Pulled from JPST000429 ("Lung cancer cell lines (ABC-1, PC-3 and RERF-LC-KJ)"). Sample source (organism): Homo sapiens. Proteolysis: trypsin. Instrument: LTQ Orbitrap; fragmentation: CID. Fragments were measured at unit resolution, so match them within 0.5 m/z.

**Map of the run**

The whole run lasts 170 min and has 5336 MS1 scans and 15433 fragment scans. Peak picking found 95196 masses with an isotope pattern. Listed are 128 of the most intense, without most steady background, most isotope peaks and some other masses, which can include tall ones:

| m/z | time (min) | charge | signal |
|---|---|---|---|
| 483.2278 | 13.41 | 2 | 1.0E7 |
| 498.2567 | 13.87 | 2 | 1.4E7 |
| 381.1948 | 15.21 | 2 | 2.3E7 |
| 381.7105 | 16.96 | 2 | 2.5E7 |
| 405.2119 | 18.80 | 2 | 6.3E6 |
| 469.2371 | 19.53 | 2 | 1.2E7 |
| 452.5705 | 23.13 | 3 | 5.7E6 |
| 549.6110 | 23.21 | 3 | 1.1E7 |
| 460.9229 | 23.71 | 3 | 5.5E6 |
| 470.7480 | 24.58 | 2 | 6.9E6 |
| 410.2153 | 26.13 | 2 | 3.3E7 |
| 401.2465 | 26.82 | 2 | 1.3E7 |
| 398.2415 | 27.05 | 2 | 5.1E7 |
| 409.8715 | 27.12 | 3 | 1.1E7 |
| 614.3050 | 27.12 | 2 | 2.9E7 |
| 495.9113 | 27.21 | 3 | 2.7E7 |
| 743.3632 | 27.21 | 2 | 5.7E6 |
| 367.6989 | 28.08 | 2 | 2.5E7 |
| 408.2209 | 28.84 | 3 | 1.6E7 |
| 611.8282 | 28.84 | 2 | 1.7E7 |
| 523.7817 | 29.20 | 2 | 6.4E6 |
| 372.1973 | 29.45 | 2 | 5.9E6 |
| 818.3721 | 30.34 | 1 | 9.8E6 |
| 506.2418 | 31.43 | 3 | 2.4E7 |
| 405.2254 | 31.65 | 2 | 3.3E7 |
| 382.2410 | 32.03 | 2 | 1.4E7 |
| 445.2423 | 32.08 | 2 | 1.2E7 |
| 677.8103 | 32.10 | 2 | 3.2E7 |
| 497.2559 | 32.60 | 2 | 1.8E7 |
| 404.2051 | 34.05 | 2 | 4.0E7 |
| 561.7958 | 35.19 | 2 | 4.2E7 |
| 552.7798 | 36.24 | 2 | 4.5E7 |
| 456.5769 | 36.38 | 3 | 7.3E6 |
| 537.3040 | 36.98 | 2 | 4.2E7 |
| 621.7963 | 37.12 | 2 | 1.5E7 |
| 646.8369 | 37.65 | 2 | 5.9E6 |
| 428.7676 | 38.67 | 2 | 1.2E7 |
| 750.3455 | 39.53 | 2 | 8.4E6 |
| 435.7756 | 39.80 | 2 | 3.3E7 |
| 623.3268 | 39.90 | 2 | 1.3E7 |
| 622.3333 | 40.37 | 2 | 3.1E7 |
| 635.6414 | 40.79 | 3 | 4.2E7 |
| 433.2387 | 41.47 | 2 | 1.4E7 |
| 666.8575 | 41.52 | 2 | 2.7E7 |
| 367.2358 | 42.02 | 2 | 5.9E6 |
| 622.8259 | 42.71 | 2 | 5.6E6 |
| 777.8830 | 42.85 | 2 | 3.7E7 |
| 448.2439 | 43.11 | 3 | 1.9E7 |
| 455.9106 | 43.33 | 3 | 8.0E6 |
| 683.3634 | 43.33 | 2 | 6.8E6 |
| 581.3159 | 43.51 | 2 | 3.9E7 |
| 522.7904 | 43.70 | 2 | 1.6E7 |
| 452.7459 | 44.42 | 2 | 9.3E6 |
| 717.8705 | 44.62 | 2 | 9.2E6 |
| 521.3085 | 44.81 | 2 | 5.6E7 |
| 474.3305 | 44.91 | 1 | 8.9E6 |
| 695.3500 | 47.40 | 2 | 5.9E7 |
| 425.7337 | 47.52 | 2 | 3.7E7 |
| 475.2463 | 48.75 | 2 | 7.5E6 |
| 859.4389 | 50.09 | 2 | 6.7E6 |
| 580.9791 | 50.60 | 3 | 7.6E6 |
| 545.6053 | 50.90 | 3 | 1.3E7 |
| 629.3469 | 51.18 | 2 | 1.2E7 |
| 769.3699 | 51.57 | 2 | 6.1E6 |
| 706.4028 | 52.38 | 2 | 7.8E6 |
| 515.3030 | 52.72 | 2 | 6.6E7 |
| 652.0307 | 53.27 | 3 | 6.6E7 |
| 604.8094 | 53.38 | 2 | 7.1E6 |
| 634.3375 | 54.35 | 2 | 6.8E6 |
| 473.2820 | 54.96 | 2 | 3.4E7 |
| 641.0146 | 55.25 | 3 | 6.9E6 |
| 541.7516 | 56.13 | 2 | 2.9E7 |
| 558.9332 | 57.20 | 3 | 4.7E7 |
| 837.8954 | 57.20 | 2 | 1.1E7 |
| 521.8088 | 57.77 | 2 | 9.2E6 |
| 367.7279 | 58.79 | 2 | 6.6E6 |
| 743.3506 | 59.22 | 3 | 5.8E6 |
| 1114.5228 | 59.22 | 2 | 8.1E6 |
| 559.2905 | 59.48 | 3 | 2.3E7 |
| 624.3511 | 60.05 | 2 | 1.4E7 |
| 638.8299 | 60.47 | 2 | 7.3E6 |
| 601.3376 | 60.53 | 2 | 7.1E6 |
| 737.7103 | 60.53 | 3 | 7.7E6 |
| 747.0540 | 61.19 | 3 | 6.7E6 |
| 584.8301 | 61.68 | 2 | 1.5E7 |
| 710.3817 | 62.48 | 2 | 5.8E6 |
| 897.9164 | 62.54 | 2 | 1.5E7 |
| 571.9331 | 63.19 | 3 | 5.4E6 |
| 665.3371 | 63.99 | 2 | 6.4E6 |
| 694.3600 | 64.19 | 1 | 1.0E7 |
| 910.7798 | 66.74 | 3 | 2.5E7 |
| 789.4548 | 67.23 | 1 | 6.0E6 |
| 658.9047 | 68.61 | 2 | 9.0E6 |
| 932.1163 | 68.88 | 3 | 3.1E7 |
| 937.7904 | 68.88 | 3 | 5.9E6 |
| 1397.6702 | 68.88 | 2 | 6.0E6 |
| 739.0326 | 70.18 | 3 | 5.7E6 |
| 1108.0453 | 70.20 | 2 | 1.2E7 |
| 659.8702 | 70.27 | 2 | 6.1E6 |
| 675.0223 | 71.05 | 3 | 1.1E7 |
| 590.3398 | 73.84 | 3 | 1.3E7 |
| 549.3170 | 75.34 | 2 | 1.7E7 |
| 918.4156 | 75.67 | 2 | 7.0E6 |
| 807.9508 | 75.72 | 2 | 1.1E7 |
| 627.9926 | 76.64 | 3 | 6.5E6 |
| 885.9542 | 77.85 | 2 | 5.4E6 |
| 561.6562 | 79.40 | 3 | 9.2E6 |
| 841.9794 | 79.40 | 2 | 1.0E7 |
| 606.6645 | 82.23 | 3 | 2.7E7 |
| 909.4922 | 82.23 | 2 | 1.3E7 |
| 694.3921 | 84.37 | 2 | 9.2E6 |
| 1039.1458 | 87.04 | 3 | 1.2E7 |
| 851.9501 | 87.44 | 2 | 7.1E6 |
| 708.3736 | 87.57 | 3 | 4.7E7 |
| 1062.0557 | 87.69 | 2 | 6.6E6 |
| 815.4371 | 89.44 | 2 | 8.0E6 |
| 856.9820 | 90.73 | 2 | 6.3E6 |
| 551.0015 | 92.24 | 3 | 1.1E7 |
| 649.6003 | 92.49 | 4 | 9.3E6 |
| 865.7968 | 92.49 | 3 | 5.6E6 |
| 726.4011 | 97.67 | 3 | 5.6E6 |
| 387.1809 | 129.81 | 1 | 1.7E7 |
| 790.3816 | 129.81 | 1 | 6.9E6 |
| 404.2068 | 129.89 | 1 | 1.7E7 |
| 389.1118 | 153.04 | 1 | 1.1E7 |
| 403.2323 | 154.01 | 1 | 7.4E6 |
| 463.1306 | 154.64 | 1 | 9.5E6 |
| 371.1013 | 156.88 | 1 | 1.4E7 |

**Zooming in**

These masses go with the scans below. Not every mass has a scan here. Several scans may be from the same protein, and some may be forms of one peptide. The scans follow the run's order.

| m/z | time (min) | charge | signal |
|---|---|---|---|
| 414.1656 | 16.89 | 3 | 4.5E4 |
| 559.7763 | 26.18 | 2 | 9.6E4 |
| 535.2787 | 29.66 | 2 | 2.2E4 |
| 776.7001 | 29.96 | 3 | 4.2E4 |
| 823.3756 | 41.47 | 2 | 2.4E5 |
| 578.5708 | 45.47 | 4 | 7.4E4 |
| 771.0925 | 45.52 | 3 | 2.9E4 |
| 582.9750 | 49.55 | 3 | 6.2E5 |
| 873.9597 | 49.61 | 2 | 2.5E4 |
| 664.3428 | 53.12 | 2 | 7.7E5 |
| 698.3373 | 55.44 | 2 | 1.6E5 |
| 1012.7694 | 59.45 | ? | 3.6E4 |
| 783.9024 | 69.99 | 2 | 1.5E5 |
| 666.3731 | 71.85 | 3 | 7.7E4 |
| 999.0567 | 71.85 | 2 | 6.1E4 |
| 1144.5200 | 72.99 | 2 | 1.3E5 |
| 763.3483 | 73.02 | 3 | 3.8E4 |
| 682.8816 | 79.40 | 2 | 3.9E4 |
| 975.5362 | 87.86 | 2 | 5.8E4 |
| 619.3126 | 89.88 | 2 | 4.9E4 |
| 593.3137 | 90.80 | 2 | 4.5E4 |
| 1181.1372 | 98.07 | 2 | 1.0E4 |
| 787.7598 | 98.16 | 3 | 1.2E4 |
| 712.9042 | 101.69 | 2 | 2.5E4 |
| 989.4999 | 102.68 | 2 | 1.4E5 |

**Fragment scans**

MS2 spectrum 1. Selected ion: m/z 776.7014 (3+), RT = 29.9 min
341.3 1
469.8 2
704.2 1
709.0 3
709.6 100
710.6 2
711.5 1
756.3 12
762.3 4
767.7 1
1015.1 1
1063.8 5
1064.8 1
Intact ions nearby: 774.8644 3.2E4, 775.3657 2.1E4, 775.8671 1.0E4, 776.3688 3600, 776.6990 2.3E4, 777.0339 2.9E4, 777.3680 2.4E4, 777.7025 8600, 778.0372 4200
Match: GRGQGN(+0.98)WGPPGGEM(+15.99)TFSIPTHK [20%]; GRGQGNWGPPGGEM(+15.99)TFSIPTHK picked at isotope +1 [5%]; GRGQ(+0.98)GNWGPPGGEM(+15.99)TFSIPTHK [5%]; anything else [70%]
The 1 Da shift has two readings: isotope or deamidation.
Peak labels for the first candidate: 709.6 y13(2+)

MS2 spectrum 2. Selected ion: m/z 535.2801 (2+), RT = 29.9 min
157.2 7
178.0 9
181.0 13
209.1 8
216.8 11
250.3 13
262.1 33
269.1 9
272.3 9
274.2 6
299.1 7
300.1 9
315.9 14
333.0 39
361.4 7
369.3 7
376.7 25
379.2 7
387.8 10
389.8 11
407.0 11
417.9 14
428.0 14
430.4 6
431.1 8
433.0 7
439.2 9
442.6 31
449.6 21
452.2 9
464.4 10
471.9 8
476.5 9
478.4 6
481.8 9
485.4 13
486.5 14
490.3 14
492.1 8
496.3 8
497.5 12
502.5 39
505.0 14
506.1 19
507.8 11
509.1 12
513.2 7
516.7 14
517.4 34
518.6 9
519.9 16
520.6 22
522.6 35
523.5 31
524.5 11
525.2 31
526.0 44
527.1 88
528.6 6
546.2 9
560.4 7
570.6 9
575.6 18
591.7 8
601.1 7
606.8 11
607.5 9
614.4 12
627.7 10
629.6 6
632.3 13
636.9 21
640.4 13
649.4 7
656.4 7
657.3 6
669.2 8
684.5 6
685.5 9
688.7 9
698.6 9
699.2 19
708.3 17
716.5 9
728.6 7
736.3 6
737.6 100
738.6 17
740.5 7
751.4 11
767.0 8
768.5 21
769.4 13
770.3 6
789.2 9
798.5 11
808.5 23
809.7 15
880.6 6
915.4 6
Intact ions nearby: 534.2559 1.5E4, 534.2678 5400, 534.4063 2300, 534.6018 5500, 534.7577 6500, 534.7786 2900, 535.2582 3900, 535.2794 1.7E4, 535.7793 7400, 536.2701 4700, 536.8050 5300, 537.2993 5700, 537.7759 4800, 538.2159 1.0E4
Match: NM(+15.99)APLPSAPR [99%]
Peak labels: 157.2 y1-H2O; 262.1 b2; 272.3 y2; 333.0 b3; 369.3 y7(2+); 478.4 y9(2+); 525.2 b5-H2O; 526.0 prec-H2O(2+); 640.4 y6 or b6; 737.6 y7; 738.6 y7 iso1; 798.5 b8; 808.5 y8

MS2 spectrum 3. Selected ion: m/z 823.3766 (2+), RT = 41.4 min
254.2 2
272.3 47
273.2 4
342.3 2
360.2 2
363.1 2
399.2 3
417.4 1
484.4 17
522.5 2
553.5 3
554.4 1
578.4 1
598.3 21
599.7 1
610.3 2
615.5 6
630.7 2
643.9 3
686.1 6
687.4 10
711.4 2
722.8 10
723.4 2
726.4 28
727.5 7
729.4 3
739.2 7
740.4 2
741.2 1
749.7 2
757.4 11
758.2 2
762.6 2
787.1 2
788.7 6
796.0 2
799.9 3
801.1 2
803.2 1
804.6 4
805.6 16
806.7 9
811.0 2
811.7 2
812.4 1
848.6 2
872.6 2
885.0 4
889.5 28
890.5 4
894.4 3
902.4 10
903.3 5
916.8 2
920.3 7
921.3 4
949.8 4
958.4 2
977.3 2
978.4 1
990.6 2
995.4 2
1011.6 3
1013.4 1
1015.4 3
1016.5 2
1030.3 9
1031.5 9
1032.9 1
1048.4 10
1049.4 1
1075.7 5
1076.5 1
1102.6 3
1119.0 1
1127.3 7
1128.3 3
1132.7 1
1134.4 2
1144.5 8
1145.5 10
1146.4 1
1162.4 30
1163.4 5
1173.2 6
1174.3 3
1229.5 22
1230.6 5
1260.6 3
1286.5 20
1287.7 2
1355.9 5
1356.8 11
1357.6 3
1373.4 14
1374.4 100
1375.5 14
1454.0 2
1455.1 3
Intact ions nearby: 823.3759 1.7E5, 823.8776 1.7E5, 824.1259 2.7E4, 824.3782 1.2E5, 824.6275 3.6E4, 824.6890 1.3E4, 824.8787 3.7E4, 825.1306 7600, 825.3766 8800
Match: NSASGPGWYGANPDPR [99%]
Peak labels: 254.2 y2-H2O; 272.3 y2; 360.2 b4; 399.2 b5-H2O; 484.4 y4; 598.3 y5; 643.9 y12(2+); 687.4 y13(2+); 722.8 y14(2+); 726.4 y7; 727.5 y7 iso1; 729.4 a8; 739.2 b8-H2O; 757.4 b8; 758.2 b8 iso1; 889.5 y8; 890.5 y8 iso1; 902.4 b9-H2O; 920.3 b9; 921.3 b9 iso1; 977.3 b10; 978.4 b10 iso1; 1030.3 b11-H2O; 1048.4 b11; 1049.4 b11 iso1; 1075.7 y9; 1076.5 y9 iso1; 1144.5 b12-H2O; 1145.5 b12-NH3; 1146.4 b12-NH3 iso1; 1162.4 b12; 1163.4 b12 iso1; 1229.5 y11; 1230.6 y11 iso1; 1286.5 y12; 1357.6 b14-NH3; 1373.4 y13; 1374.4 b14; 1375.5 b14 iso1

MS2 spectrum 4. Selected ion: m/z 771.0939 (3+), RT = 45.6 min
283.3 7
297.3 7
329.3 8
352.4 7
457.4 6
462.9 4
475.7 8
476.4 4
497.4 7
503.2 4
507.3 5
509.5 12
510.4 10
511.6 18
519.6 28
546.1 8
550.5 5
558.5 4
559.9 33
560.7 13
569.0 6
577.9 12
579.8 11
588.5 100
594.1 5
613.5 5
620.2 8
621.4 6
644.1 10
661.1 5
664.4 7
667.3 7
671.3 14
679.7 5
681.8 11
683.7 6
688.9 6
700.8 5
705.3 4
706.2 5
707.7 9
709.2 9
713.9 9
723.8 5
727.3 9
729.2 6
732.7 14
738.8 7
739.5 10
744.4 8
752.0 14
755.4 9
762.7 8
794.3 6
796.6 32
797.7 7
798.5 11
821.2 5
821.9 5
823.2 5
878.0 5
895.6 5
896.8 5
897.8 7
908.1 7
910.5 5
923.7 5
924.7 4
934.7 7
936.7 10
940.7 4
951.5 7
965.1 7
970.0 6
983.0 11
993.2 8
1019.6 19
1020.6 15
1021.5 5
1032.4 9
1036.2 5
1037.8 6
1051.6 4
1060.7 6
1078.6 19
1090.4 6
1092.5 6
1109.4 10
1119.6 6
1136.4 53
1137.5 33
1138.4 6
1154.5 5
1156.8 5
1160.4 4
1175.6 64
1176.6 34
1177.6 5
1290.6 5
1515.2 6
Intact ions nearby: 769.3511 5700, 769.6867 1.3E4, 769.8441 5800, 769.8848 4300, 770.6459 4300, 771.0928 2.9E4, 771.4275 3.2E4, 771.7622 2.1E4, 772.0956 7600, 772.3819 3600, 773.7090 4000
Match: RPGVSPEGGLSVPGPGAPLEKPGR [99%]
Peak labels: 283.3 a3; 329.3 y3; 457.4 y4; 475.7 b10(2+); 497.4 b5; 511.6 y16(3+) or y10(2+); 519.6 b11(2+); 559.9 b12-H2O(2+); 579.8 y12-NH3(2+) or y12-H2O(2+); 588.5 y12(2+); 681.8 y14(2+); 713.9 b16-H2O(2+); 796.6 y7; 797.7 y7 iso1; 908.1 y19(2+); 951.5 y20(2+); 983.0 b21-H2O(2+); 1019.6 b11-H2O; 1020.6 b11-H2O iso1; 1078.6 y11; 1136.4 b12; 1137.5 b12 iso1; 1175.6 y12; 1176.6 y12 iso1; 1290.6 b14

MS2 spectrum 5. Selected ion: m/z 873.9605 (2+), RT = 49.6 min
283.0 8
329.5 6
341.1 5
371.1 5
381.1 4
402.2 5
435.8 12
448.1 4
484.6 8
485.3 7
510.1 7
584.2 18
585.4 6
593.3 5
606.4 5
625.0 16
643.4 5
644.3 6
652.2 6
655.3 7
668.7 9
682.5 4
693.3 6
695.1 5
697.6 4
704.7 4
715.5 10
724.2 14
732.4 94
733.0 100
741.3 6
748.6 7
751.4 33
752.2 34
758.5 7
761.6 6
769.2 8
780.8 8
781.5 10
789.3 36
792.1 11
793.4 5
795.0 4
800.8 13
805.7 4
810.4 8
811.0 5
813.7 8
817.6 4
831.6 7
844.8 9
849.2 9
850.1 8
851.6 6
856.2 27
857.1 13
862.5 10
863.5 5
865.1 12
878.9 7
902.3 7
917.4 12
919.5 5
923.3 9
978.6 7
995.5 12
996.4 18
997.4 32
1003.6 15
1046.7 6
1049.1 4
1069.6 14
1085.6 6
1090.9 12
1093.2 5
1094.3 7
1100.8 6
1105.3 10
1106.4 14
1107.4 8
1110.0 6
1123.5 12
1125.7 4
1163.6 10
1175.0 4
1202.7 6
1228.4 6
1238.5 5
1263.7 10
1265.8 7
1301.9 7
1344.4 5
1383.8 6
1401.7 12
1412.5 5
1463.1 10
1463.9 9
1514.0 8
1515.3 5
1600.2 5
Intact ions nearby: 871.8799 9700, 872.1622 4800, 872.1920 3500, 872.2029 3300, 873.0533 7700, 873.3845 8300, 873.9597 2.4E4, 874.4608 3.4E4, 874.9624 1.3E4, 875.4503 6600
Match: LGLPQDQDEPGLHLSK [99%]
Peak labels: 606.4 b6-H2O; 732.4 y13(2+); 751.4 y7; 752.2 b7; 789.3 y14(2+); 817.6 y15(2+); 862.5 y8-H2O; 865.1 prec-H2O(2+); 995.5 y9; 996.4 b9; 1123.5 y10; 1238.5 y11; 1263.7 b12

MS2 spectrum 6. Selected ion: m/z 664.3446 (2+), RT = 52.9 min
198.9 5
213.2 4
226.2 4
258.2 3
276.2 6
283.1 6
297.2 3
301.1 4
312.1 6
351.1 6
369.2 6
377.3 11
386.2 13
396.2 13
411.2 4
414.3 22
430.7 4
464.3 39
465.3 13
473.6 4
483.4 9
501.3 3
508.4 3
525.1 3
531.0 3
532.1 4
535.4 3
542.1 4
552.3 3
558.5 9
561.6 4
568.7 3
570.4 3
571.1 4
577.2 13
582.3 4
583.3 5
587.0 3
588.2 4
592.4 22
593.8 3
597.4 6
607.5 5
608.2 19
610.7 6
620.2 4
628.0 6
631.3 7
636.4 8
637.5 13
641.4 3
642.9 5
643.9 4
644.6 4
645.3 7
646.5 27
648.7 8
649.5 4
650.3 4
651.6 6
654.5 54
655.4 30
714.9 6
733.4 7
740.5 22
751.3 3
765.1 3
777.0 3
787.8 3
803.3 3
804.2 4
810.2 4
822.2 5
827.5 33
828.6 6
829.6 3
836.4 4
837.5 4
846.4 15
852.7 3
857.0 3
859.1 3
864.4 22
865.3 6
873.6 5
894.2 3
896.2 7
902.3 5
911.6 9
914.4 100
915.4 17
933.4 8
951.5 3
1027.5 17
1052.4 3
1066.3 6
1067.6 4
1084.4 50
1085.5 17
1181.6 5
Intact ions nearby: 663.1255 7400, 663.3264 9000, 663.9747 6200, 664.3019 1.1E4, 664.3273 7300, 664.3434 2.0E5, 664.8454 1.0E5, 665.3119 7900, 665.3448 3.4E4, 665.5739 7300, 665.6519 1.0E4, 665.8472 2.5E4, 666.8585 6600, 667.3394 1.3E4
Match: SGVGLSSYLSTEK [99%]
Peak labels: 226.2 b3-H2O; 258.2 y2-H2O; 276.2 y2; 283.1 b4-H2O; 301.1 b4; 377.3 y3; 386.2 a5; 396.2 b5-H2O; 414.3 b5; 464.3 y4; 465.3 y4 iso1; 483.4 b6-H2O; 501.3 b6; 577.2 y5; 588.2 b7; 592.4 y11(2+); 733.4 b8-H2O; 740.5 y6; 751.3 b8; 827.5 y7; 828.6 y7 iso1; 846.4 b9-H2O; 864.4 b9; 865.3 b9 iso1; 914.4 y8; 915.4 y8 iso1; 933.4 b10-H2O; 951.5 b10; 1027.5 y9; 1084.4 y10; 1085.5 y10 iso1; 1181.6 b12

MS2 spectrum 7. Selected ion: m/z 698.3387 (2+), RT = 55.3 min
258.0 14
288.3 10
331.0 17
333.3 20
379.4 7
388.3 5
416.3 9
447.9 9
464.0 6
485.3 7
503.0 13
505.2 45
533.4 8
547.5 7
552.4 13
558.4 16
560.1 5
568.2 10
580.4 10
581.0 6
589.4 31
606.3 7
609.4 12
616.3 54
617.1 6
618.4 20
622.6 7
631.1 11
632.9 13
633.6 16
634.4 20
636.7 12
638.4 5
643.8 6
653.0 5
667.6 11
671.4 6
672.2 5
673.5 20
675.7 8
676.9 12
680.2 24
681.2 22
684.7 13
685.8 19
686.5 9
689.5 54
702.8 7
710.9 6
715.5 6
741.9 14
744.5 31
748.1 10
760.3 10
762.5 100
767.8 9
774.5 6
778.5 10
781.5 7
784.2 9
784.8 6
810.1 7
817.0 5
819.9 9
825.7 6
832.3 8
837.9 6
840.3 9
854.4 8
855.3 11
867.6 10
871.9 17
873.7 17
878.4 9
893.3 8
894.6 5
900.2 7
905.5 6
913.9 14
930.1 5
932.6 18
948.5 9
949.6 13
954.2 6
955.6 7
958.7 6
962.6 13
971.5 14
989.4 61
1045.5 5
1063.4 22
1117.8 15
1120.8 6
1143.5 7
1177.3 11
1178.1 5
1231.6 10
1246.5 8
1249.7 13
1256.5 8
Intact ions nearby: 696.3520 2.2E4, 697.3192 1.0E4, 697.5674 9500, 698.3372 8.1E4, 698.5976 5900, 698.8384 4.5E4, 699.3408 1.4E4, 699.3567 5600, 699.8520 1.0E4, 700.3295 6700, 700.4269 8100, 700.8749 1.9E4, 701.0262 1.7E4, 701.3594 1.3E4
Match: MSGMGGLGSLGDVSK [99%]
Peak labels: 258.0 b3-H2O; 333.3 y3; 505.2 y5; 589.4 y13(2+); 606.3 a7; 616.3 b7-H2O; 618.4 y6; 632.9 y14(2+); 634.4 b7; 673.5 b8-H2O; 689.5 prec-H2O(2+); 760.3 b9-H2O; 762.5 y8; 778.5 b9; 932.6 y10; 948.5 b11; 989.4 y11; 1045.5 b12-H2O; 1063.4 b12; 1231.6 b14-H2O; 1246.5 y14-H2O; 1249.7 b14

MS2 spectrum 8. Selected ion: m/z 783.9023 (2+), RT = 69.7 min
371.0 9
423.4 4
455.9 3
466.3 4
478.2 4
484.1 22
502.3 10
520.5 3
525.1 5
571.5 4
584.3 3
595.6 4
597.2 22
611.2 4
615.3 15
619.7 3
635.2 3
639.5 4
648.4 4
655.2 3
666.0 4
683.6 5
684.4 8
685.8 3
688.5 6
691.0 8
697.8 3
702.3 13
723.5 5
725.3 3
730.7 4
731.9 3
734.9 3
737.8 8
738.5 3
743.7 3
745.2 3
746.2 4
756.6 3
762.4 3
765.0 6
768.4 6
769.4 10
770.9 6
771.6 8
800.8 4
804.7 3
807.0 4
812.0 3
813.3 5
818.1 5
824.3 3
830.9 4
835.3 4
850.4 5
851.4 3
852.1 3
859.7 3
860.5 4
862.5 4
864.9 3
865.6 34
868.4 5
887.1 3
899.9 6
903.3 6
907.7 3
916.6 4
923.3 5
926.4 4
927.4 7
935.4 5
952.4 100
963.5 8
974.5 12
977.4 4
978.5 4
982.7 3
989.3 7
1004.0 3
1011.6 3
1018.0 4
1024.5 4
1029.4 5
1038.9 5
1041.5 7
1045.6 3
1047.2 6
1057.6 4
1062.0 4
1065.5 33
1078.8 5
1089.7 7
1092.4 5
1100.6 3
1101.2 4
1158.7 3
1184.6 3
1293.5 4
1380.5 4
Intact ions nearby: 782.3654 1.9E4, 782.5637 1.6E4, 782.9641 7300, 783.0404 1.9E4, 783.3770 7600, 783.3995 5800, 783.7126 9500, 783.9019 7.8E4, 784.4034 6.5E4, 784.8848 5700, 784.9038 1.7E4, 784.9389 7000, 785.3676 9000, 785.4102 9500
Match: SVSDILSPLEESYK [99%]
Peak labels: 371.0 b4-H2O; 484.1 b5-H2O; 502.3 b5; 597.2 b6-H2O; 615.3 b6; 655.2 y5; 684.4 b7-H2O; 702.3 b7; 768.4 y6; 865.6 y7; 935.4 y8-NH3; 952.4 y8; 1041.5 b10; 1065.5 y9; 1293.5 y11

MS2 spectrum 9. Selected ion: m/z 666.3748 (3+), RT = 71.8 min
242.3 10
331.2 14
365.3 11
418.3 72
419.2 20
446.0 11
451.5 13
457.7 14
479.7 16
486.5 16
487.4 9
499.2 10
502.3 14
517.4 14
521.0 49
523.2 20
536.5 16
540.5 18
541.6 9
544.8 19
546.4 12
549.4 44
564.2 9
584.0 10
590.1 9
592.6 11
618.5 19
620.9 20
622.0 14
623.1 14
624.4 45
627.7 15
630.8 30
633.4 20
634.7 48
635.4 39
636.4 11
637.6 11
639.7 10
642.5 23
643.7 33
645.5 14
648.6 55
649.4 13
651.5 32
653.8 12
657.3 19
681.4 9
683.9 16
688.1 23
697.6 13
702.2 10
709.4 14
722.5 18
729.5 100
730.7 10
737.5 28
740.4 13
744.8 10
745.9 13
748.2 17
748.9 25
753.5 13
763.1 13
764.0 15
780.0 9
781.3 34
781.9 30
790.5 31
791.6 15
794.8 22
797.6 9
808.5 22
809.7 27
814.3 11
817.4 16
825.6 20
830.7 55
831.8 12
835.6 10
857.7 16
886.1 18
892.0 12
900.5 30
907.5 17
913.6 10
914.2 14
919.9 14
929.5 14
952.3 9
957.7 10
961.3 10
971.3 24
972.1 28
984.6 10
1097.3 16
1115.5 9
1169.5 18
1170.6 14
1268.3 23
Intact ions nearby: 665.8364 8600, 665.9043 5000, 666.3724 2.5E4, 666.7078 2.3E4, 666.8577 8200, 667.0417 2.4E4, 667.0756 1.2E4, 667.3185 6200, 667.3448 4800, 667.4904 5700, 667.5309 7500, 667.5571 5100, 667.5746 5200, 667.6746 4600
Match: PVTLNVLYGPDVPTISPSK [90%]
Peak labels: 331.2 y3; 418.3 y4; 419.2 y4 iso1; 521.0 y10(2+); 549.4 y11(2+); 624.4 b6; 630.8 y12(2+); 634.7 b12(2+); 729.5 y7; 737.5 b7; 790.5 b15(2+); 900.5 b8; 957.7 b9

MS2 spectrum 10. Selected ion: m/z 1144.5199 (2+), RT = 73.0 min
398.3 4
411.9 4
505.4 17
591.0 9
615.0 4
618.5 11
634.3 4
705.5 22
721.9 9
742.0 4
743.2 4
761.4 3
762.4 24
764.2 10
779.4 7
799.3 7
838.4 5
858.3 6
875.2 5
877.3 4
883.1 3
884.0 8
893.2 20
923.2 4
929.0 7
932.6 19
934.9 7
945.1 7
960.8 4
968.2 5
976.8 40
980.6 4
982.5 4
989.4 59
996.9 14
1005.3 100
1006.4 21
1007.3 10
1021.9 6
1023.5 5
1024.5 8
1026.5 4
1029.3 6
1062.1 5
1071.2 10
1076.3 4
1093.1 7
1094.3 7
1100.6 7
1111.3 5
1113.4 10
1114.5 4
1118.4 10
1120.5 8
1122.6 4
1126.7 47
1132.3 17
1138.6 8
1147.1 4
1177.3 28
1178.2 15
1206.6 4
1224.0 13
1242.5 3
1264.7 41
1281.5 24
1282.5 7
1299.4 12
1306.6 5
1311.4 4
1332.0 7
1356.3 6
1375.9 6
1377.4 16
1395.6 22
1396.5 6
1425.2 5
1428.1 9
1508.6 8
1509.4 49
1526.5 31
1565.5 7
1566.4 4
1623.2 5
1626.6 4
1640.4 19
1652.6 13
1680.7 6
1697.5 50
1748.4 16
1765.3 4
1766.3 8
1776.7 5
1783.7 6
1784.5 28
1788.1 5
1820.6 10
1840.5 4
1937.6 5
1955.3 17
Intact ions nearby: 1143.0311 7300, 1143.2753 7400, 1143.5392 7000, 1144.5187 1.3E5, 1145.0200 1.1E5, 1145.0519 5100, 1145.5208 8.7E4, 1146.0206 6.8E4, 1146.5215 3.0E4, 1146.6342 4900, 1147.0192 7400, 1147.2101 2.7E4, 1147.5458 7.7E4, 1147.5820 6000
Relative to scan 7, the neutral mass is about 892.36 Da heavier. The peaks in common include that scan's y5, y6, y8, y10 and y11. Shifted by that mass: that scan's b7 to 1526.5 (b16 here), b11 to 1840.5 (b20 here).
Match: FMGPASGMNMSGMGGLGSLGDVSK [99%]
Peak labels: 505.4 y5; 591.0 b6; 618.5 y6; 705.5 y7; 762.4 y8; 779.4 b8; 858.3 y9-NH3; 893.2 b9; 932.6 y10; 976.8 y21(2+); 989.4 y11; 1005.3 y22(2+); 1024.5 b10; 1071.2 y23(2+); 1111.3 b11; 1120.5 y12; 1177.3 y13; 1178.2 y13 iso1; 1264.7 y14; 1281.5 b13-H2O; 1299.4 b13; 1356.3 b14; 1395.6 y15; 1508.6 b16-H2O; 1509.4 y16; 1526.5 b16; 1565.5 b17-H2O; 1640.4 y17; 1652.6 b18-H2O; 1680.7 y18-NH3; 1697.5 y18; 1783.7 b19; 1784.5 y19; 1840.5 b20; 1937.6 b21-H2O

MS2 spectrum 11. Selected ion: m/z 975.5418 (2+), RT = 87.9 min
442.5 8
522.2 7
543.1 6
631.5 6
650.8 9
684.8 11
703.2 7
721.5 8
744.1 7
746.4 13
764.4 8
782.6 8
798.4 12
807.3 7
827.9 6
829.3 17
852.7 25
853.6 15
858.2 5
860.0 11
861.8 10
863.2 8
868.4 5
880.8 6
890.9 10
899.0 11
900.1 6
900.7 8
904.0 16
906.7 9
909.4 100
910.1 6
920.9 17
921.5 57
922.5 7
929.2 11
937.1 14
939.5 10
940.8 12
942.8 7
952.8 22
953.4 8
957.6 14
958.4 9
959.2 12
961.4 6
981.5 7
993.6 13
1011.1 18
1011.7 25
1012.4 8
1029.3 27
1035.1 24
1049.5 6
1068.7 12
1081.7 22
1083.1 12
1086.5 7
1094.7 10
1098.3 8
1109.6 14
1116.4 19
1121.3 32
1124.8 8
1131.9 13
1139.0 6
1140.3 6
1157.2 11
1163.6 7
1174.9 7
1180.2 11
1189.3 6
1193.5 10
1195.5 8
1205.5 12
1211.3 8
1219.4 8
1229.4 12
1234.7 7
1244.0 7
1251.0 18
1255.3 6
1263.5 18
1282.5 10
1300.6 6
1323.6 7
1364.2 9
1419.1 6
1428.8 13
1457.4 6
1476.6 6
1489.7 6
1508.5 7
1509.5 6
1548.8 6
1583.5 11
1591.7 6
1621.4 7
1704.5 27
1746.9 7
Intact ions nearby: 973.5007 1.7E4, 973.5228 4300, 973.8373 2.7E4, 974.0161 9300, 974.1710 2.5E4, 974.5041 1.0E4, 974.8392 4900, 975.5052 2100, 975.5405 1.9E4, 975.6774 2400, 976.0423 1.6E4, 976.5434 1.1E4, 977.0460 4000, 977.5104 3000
Match: QVTITGSAASISLAQYLIN [98%]
Peak labels: 522.2 y4; 543.1 b5; 703.2 y6-H2O; 829.3 b9; 921.5 y8; 922.5 y8 iso1; 1012.4 b11-NH3; 1029.3 b11; 1098.3 b12-H2O; 1116.4 b12; 1121.3 y10; 1229.4 b13; 1263.5 y12; 1282.5 b14-H2O; 1300.6 b14; 1508.5 y15; 1509.5 y15 iso1; 1591.7 b16

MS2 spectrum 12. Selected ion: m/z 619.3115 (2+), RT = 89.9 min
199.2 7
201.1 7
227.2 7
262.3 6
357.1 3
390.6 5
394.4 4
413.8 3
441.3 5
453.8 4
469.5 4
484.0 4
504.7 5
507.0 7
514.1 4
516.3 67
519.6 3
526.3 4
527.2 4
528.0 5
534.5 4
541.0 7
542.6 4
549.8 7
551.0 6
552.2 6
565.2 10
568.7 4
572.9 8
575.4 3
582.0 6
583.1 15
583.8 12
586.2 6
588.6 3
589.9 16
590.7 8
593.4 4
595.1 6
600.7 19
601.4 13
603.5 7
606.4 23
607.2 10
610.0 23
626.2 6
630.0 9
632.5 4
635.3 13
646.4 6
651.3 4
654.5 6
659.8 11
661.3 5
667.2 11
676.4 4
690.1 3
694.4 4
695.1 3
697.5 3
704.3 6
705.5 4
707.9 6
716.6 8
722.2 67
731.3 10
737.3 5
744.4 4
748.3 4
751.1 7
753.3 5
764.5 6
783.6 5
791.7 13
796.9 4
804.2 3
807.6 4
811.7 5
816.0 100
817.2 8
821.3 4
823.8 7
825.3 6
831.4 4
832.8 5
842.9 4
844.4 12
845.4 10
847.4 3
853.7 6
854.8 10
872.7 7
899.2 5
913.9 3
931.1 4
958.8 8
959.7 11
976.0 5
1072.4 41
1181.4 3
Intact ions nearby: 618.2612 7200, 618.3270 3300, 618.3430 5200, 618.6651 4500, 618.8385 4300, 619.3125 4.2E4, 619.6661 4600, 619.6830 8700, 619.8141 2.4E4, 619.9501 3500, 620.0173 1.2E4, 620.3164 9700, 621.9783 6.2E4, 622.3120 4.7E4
Match: AAEMLSQLDLF [98%]
Peak labels: 516.3 b5; 635.3 y5; 704.3 y6-H2O; 722.2 y6; 731.3 b7; 844.4 b8; 1072.4 b10

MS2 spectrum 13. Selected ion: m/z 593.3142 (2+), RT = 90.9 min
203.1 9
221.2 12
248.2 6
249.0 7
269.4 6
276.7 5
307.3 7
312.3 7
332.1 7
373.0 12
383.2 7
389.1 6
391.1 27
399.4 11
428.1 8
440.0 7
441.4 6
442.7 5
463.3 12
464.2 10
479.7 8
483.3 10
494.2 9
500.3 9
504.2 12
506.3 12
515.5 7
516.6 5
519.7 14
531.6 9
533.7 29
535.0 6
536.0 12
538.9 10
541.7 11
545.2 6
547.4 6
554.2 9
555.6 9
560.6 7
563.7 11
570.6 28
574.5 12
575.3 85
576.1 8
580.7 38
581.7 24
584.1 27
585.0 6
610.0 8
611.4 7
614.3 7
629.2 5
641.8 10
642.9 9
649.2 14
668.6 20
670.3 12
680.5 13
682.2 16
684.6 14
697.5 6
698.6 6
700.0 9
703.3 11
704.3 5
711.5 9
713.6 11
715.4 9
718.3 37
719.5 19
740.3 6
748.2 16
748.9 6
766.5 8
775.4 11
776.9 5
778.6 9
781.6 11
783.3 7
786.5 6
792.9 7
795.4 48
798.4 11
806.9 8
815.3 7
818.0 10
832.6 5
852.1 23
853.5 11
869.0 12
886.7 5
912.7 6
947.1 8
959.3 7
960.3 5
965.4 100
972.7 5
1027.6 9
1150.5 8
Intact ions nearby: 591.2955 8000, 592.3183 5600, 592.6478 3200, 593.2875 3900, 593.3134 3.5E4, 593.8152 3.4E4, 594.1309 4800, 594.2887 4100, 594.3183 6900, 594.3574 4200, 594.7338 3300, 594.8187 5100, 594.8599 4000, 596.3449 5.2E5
Match: TSFFQALGITT [99%]
Peak labels: 221.2 y2; 373.0 y4-H2O; 391.1 y4; 483.3 b4; 504.2 y5; 575.3 y6; 584.1 prec-H2O(2+); 611.4 b5; 682.2 b6; 703.3 y7; 704.3 y7 iso1; 795.4 b7; 965.4 b9

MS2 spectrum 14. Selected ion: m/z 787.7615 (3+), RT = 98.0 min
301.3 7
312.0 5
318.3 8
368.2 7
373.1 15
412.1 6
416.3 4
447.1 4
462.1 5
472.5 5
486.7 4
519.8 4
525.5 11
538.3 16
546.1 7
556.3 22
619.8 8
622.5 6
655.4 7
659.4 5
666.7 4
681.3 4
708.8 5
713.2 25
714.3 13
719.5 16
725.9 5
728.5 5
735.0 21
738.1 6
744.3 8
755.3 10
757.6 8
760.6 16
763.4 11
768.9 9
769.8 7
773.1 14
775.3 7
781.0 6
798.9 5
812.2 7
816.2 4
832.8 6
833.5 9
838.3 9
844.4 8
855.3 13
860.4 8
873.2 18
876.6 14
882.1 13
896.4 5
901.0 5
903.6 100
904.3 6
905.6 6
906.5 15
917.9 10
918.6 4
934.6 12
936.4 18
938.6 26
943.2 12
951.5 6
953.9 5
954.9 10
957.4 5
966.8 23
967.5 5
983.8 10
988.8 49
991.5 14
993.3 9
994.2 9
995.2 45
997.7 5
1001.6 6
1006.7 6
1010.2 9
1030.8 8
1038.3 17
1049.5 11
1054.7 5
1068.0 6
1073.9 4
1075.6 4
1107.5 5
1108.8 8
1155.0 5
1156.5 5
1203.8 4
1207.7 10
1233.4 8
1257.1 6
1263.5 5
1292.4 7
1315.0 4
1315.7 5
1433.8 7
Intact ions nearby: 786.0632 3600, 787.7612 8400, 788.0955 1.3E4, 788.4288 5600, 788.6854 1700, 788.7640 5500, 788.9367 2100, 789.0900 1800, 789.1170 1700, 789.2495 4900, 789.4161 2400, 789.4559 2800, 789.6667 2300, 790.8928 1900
Match: SQAVGLPPWLQDPELMLLPEK [99%]
Peak labels: 373.1 y3; 525.5 b10(2+); 538.3 b6-H2O; 556.3 b6; 713.2 y12(2+) or y6-NH3; 855.3 y14(2+); 882.1 b16(2+); 903.6 y15(2+); 936.4 b9; 938.6 b17(2+); 988.8 y17(2+); 995.2 b18(2+); 1038.3 y18(2+); 1049.5 b10

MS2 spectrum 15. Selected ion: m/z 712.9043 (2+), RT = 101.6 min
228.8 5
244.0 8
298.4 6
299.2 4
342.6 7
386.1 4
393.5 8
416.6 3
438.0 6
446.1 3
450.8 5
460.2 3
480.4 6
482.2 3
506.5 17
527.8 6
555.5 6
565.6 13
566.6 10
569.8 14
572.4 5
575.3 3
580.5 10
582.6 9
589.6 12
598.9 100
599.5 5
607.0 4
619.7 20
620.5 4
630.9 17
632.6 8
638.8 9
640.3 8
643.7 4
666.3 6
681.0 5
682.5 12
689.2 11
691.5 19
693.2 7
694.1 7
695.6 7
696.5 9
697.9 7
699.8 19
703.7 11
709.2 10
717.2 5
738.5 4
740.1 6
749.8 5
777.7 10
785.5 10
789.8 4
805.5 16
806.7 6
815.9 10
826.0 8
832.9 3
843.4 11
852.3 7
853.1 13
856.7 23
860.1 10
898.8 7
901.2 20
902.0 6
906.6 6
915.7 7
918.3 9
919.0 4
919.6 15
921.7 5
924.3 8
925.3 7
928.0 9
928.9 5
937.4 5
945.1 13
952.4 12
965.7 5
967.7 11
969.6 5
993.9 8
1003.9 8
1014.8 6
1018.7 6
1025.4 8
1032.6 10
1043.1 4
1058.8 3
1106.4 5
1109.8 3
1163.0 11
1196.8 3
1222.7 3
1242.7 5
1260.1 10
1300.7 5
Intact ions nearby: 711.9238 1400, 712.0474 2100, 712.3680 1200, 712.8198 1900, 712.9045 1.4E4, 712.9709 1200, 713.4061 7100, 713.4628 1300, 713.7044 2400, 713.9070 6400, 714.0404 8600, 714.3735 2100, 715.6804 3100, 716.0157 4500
Match: EVPFFSVLLFAR [98%]
Peak labels: 298.4 a3; 393.5 y3; 506.5 y4; 598.9 y10(2+); 619.7 y5; 805.5 y7; 919.6 b8; 952.4 y8; 1014.8 b9-H2O; 1032.6 b9; 1196.8 y10

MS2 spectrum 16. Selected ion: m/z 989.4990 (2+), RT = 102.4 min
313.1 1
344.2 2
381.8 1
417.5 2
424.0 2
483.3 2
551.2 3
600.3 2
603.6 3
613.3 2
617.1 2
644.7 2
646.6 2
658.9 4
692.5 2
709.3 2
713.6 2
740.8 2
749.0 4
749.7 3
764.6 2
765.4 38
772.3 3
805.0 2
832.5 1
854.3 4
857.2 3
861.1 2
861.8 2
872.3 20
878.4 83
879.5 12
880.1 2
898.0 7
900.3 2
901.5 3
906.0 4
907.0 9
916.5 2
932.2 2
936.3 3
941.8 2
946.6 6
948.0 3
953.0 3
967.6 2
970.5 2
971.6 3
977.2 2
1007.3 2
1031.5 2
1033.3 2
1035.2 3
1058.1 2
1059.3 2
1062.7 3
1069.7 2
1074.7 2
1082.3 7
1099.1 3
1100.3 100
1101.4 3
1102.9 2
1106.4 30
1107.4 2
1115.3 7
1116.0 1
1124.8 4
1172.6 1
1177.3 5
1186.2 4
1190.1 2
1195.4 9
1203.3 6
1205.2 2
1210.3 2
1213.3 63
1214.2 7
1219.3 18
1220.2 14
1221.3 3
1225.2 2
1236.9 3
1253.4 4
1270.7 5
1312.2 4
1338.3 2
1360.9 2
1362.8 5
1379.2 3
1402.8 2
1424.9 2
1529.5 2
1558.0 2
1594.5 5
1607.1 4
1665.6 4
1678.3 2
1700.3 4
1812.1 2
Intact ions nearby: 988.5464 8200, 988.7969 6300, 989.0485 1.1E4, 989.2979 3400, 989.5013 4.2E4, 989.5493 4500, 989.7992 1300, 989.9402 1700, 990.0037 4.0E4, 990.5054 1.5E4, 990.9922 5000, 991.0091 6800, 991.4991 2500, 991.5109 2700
Match: GIEAGSEDIDILPNGLAFF [90%]
Peak labels: 765.4 y7; 854.3 b9-H2O; 872.3 b9; 878.4 y8; 879.5 y8 iso1; 1082.3 b11-H2O; 1100.3 b11; 1101.4 b11 iso1; 1106.4 y10; 1107.4 y10 iso1; 1195.4 b12-H2O; 1213.3 b12; 1214.2 b12 iso1; 1219.3 y11; 1220.2 y11 iso1; 1594.5 b16; 1665.6 b17

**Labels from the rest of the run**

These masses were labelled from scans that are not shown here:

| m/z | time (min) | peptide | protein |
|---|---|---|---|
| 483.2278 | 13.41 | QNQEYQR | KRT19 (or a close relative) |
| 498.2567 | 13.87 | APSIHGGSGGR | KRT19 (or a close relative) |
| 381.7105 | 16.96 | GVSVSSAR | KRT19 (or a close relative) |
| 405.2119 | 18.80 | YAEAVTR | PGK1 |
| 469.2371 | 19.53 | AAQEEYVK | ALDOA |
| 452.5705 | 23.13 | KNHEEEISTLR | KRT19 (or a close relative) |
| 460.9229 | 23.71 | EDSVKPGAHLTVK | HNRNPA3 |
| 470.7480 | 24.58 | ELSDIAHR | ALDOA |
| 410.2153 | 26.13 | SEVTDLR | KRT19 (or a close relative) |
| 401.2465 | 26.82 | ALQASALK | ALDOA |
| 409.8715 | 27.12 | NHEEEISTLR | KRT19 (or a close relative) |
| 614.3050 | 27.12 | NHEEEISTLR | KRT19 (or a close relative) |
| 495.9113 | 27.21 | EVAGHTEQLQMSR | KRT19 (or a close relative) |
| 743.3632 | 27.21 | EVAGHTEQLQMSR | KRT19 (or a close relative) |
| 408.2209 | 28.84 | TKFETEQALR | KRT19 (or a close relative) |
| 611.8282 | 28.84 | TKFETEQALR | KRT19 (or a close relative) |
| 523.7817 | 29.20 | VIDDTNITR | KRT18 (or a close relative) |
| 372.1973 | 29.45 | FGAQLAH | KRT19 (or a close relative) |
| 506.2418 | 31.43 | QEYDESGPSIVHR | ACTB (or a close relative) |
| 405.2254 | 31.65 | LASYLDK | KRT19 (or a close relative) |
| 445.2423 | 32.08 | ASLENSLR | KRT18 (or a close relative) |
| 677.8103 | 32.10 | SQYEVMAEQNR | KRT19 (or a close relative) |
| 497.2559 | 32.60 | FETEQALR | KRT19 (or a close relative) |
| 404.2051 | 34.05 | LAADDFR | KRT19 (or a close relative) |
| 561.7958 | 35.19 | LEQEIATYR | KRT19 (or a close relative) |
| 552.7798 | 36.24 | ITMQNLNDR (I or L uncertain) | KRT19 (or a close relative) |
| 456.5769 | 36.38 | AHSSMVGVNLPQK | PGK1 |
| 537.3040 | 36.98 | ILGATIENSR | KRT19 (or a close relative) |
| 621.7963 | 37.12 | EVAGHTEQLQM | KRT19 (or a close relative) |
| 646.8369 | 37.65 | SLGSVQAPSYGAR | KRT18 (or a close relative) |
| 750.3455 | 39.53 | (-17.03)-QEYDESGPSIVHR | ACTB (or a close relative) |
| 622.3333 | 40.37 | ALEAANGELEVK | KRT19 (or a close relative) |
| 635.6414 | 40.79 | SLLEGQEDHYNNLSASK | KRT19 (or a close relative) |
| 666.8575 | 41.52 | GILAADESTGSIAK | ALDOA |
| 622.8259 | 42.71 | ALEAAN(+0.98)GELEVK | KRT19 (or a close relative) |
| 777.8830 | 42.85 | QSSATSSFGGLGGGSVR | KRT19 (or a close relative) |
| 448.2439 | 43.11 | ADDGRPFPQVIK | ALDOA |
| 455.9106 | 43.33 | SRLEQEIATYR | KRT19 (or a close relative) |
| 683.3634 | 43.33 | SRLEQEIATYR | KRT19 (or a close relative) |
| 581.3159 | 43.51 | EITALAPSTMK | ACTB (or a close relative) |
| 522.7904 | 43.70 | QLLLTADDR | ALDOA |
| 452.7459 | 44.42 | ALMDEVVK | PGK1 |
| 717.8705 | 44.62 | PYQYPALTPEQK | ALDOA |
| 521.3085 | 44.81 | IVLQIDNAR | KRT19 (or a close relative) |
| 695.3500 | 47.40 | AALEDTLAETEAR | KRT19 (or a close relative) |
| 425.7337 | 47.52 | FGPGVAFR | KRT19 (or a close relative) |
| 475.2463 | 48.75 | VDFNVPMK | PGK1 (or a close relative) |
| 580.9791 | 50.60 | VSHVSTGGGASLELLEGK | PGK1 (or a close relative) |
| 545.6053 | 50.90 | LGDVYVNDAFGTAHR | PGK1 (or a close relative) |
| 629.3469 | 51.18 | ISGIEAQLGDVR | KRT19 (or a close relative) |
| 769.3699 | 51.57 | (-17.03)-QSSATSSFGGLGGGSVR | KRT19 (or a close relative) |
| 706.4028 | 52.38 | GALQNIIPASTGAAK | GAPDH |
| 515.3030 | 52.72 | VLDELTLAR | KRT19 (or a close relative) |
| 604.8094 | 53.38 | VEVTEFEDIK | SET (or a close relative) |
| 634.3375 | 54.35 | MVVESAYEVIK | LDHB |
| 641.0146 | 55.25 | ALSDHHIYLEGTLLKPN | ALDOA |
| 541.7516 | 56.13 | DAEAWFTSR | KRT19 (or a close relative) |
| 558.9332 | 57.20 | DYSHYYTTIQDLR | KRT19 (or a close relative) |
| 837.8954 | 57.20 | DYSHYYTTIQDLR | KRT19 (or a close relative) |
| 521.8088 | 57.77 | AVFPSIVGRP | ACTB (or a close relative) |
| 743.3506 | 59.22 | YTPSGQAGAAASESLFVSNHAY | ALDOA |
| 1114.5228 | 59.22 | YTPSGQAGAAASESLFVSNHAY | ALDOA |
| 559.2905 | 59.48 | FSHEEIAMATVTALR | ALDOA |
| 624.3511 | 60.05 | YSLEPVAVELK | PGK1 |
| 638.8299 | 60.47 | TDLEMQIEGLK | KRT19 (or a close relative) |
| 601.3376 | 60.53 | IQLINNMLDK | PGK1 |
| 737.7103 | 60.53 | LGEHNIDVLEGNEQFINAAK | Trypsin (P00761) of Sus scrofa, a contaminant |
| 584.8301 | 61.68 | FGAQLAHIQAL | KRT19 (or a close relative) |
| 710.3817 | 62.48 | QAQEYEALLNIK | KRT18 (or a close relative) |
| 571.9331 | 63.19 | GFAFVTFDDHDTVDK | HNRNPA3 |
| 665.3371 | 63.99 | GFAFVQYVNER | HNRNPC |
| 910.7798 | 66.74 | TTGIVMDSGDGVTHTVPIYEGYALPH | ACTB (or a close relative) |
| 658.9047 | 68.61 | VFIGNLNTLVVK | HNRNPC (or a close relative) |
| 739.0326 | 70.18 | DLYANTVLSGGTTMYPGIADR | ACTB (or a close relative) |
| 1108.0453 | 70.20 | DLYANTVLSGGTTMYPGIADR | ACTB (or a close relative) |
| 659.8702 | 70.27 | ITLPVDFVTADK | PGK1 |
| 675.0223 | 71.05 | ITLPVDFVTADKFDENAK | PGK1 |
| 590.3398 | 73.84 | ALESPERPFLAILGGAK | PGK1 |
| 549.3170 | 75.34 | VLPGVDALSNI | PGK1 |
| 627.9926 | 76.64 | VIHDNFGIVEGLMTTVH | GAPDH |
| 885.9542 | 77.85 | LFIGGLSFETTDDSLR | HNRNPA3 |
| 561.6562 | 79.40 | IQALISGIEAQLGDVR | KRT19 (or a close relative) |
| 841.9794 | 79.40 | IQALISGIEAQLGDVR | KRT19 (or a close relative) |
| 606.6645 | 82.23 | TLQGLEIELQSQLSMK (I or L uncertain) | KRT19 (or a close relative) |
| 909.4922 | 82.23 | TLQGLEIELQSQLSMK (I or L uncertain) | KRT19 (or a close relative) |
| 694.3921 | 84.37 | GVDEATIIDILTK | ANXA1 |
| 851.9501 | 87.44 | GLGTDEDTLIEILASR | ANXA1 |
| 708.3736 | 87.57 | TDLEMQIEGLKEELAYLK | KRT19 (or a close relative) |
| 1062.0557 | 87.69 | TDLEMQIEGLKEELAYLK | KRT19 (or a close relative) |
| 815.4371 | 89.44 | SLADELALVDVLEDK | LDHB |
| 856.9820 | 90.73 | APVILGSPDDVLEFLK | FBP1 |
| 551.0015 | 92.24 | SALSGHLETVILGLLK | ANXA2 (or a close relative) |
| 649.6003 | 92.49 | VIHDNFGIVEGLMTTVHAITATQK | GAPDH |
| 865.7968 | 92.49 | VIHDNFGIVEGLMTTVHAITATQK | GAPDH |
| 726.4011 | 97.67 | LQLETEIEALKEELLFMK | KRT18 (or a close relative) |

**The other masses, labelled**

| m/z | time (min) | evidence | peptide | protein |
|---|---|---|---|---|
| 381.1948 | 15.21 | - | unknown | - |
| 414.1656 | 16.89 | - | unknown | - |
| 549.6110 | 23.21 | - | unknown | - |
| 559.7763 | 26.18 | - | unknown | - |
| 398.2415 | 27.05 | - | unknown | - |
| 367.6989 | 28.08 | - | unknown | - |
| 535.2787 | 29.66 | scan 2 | NM(+15.99)APLPSAPR | NKX2-1 |
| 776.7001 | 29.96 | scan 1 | GRGQGN(+0.98)WGPPGGEM(+15.99)TFSIPTHK (only a guess) | KHSRP, if the peptide is right |
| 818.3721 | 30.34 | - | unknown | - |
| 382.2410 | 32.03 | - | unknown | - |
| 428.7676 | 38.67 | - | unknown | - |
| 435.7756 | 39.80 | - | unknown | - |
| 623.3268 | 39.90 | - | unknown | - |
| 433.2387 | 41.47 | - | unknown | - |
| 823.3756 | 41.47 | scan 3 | NSASGPGWYGANPDPR | NKX2-1 |
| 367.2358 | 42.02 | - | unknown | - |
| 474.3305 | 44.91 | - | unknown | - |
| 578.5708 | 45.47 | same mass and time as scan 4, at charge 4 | RPGVSPEGGLSVPGPGAPLEKPGR | C6orf47 |
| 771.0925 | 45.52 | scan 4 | RPGVSPEGGLSVPGPGAPLEKPGR | C6orf47 |
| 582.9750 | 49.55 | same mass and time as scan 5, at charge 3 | LGLPQDQDEPGLHLSK | SARG |
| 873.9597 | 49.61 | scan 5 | LGLPQDQDEPGLHLSK | SARG |
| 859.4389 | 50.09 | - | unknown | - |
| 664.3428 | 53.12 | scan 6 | SGVGLSSYLSTEK | SARG |
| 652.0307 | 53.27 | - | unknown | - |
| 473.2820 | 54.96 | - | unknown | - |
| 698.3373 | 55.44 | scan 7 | MSGMGGLGSLGDVSK | NKX2-1 |
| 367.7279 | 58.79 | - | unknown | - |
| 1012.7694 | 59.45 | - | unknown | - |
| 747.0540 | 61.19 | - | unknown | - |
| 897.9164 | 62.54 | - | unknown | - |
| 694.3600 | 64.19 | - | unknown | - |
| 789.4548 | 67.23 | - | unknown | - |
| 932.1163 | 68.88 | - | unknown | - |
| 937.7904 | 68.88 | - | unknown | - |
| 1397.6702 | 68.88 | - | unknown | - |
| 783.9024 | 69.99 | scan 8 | SVSDILSPLEESYK | NKX2-1 |
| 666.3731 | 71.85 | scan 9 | PVTLNVLYGPDVPTISPSK | CEACAM6 |
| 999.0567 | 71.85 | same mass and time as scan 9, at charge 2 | PVTLNVLYGPDVPTISPSK | CEACAM6 |
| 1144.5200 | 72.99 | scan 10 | FMGPASGMNMSGMGGLGSLGDVSK | NKX2-1 |
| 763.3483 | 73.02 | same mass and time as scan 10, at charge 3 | FMGPASGMNMSGMGGLGSLGDVSK | NKX2-1 |
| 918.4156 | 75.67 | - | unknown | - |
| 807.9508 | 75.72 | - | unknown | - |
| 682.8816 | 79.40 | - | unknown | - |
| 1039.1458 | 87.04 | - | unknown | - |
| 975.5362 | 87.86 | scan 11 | QVTITGSAASISLAQYLIN | PCBP1 (or a close relative) |
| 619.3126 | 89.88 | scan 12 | AAEMLSQLDLF | IGBP1 |
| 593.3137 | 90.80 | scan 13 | TSFFQALGITT | RPLP0 (or a close relative) |
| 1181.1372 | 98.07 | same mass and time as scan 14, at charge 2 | SQAVGLPPWLQDPELMLLPEK | OTULIN |
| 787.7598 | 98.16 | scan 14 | SQAVGLPPWLQDPELMLLPEK | OTULIN |
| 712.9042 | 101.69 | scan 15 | EVPFFSVLLFAR | OTULIN |
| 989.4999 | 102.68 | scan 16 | GIEAGSEDIDILPNGLAFF | PON2 |
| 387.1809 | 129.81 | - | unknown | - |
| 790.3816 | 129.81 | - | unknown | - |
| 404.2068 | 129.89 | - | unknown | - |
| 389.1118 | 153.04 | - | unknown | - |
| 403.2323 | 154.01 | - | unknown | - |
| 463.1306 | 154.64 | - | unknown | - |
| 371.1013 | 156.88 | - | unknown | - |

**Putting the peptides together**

- Scans 2, 3, 7, 8 and 10: 5 peptides of Homeobox protein Nkx-2.1 (NKX2-1, P43699). These scans cover residues 12-25, 106-121 and 128-161 of its 371 residues.
- Scans 5 and 6: 2 peptides of Specifically androgen-regulated gene protein (SARG, Q9BW04). These scans cover residues 354-369 and 487-499 of its 601 residues.
- Scans 14 and 15: 2 peptides of Ubiquitin thioesterase otulin (OTULIN, Q96BN8). These scans cover residues 140-160 and 252-263 of its 352 residues.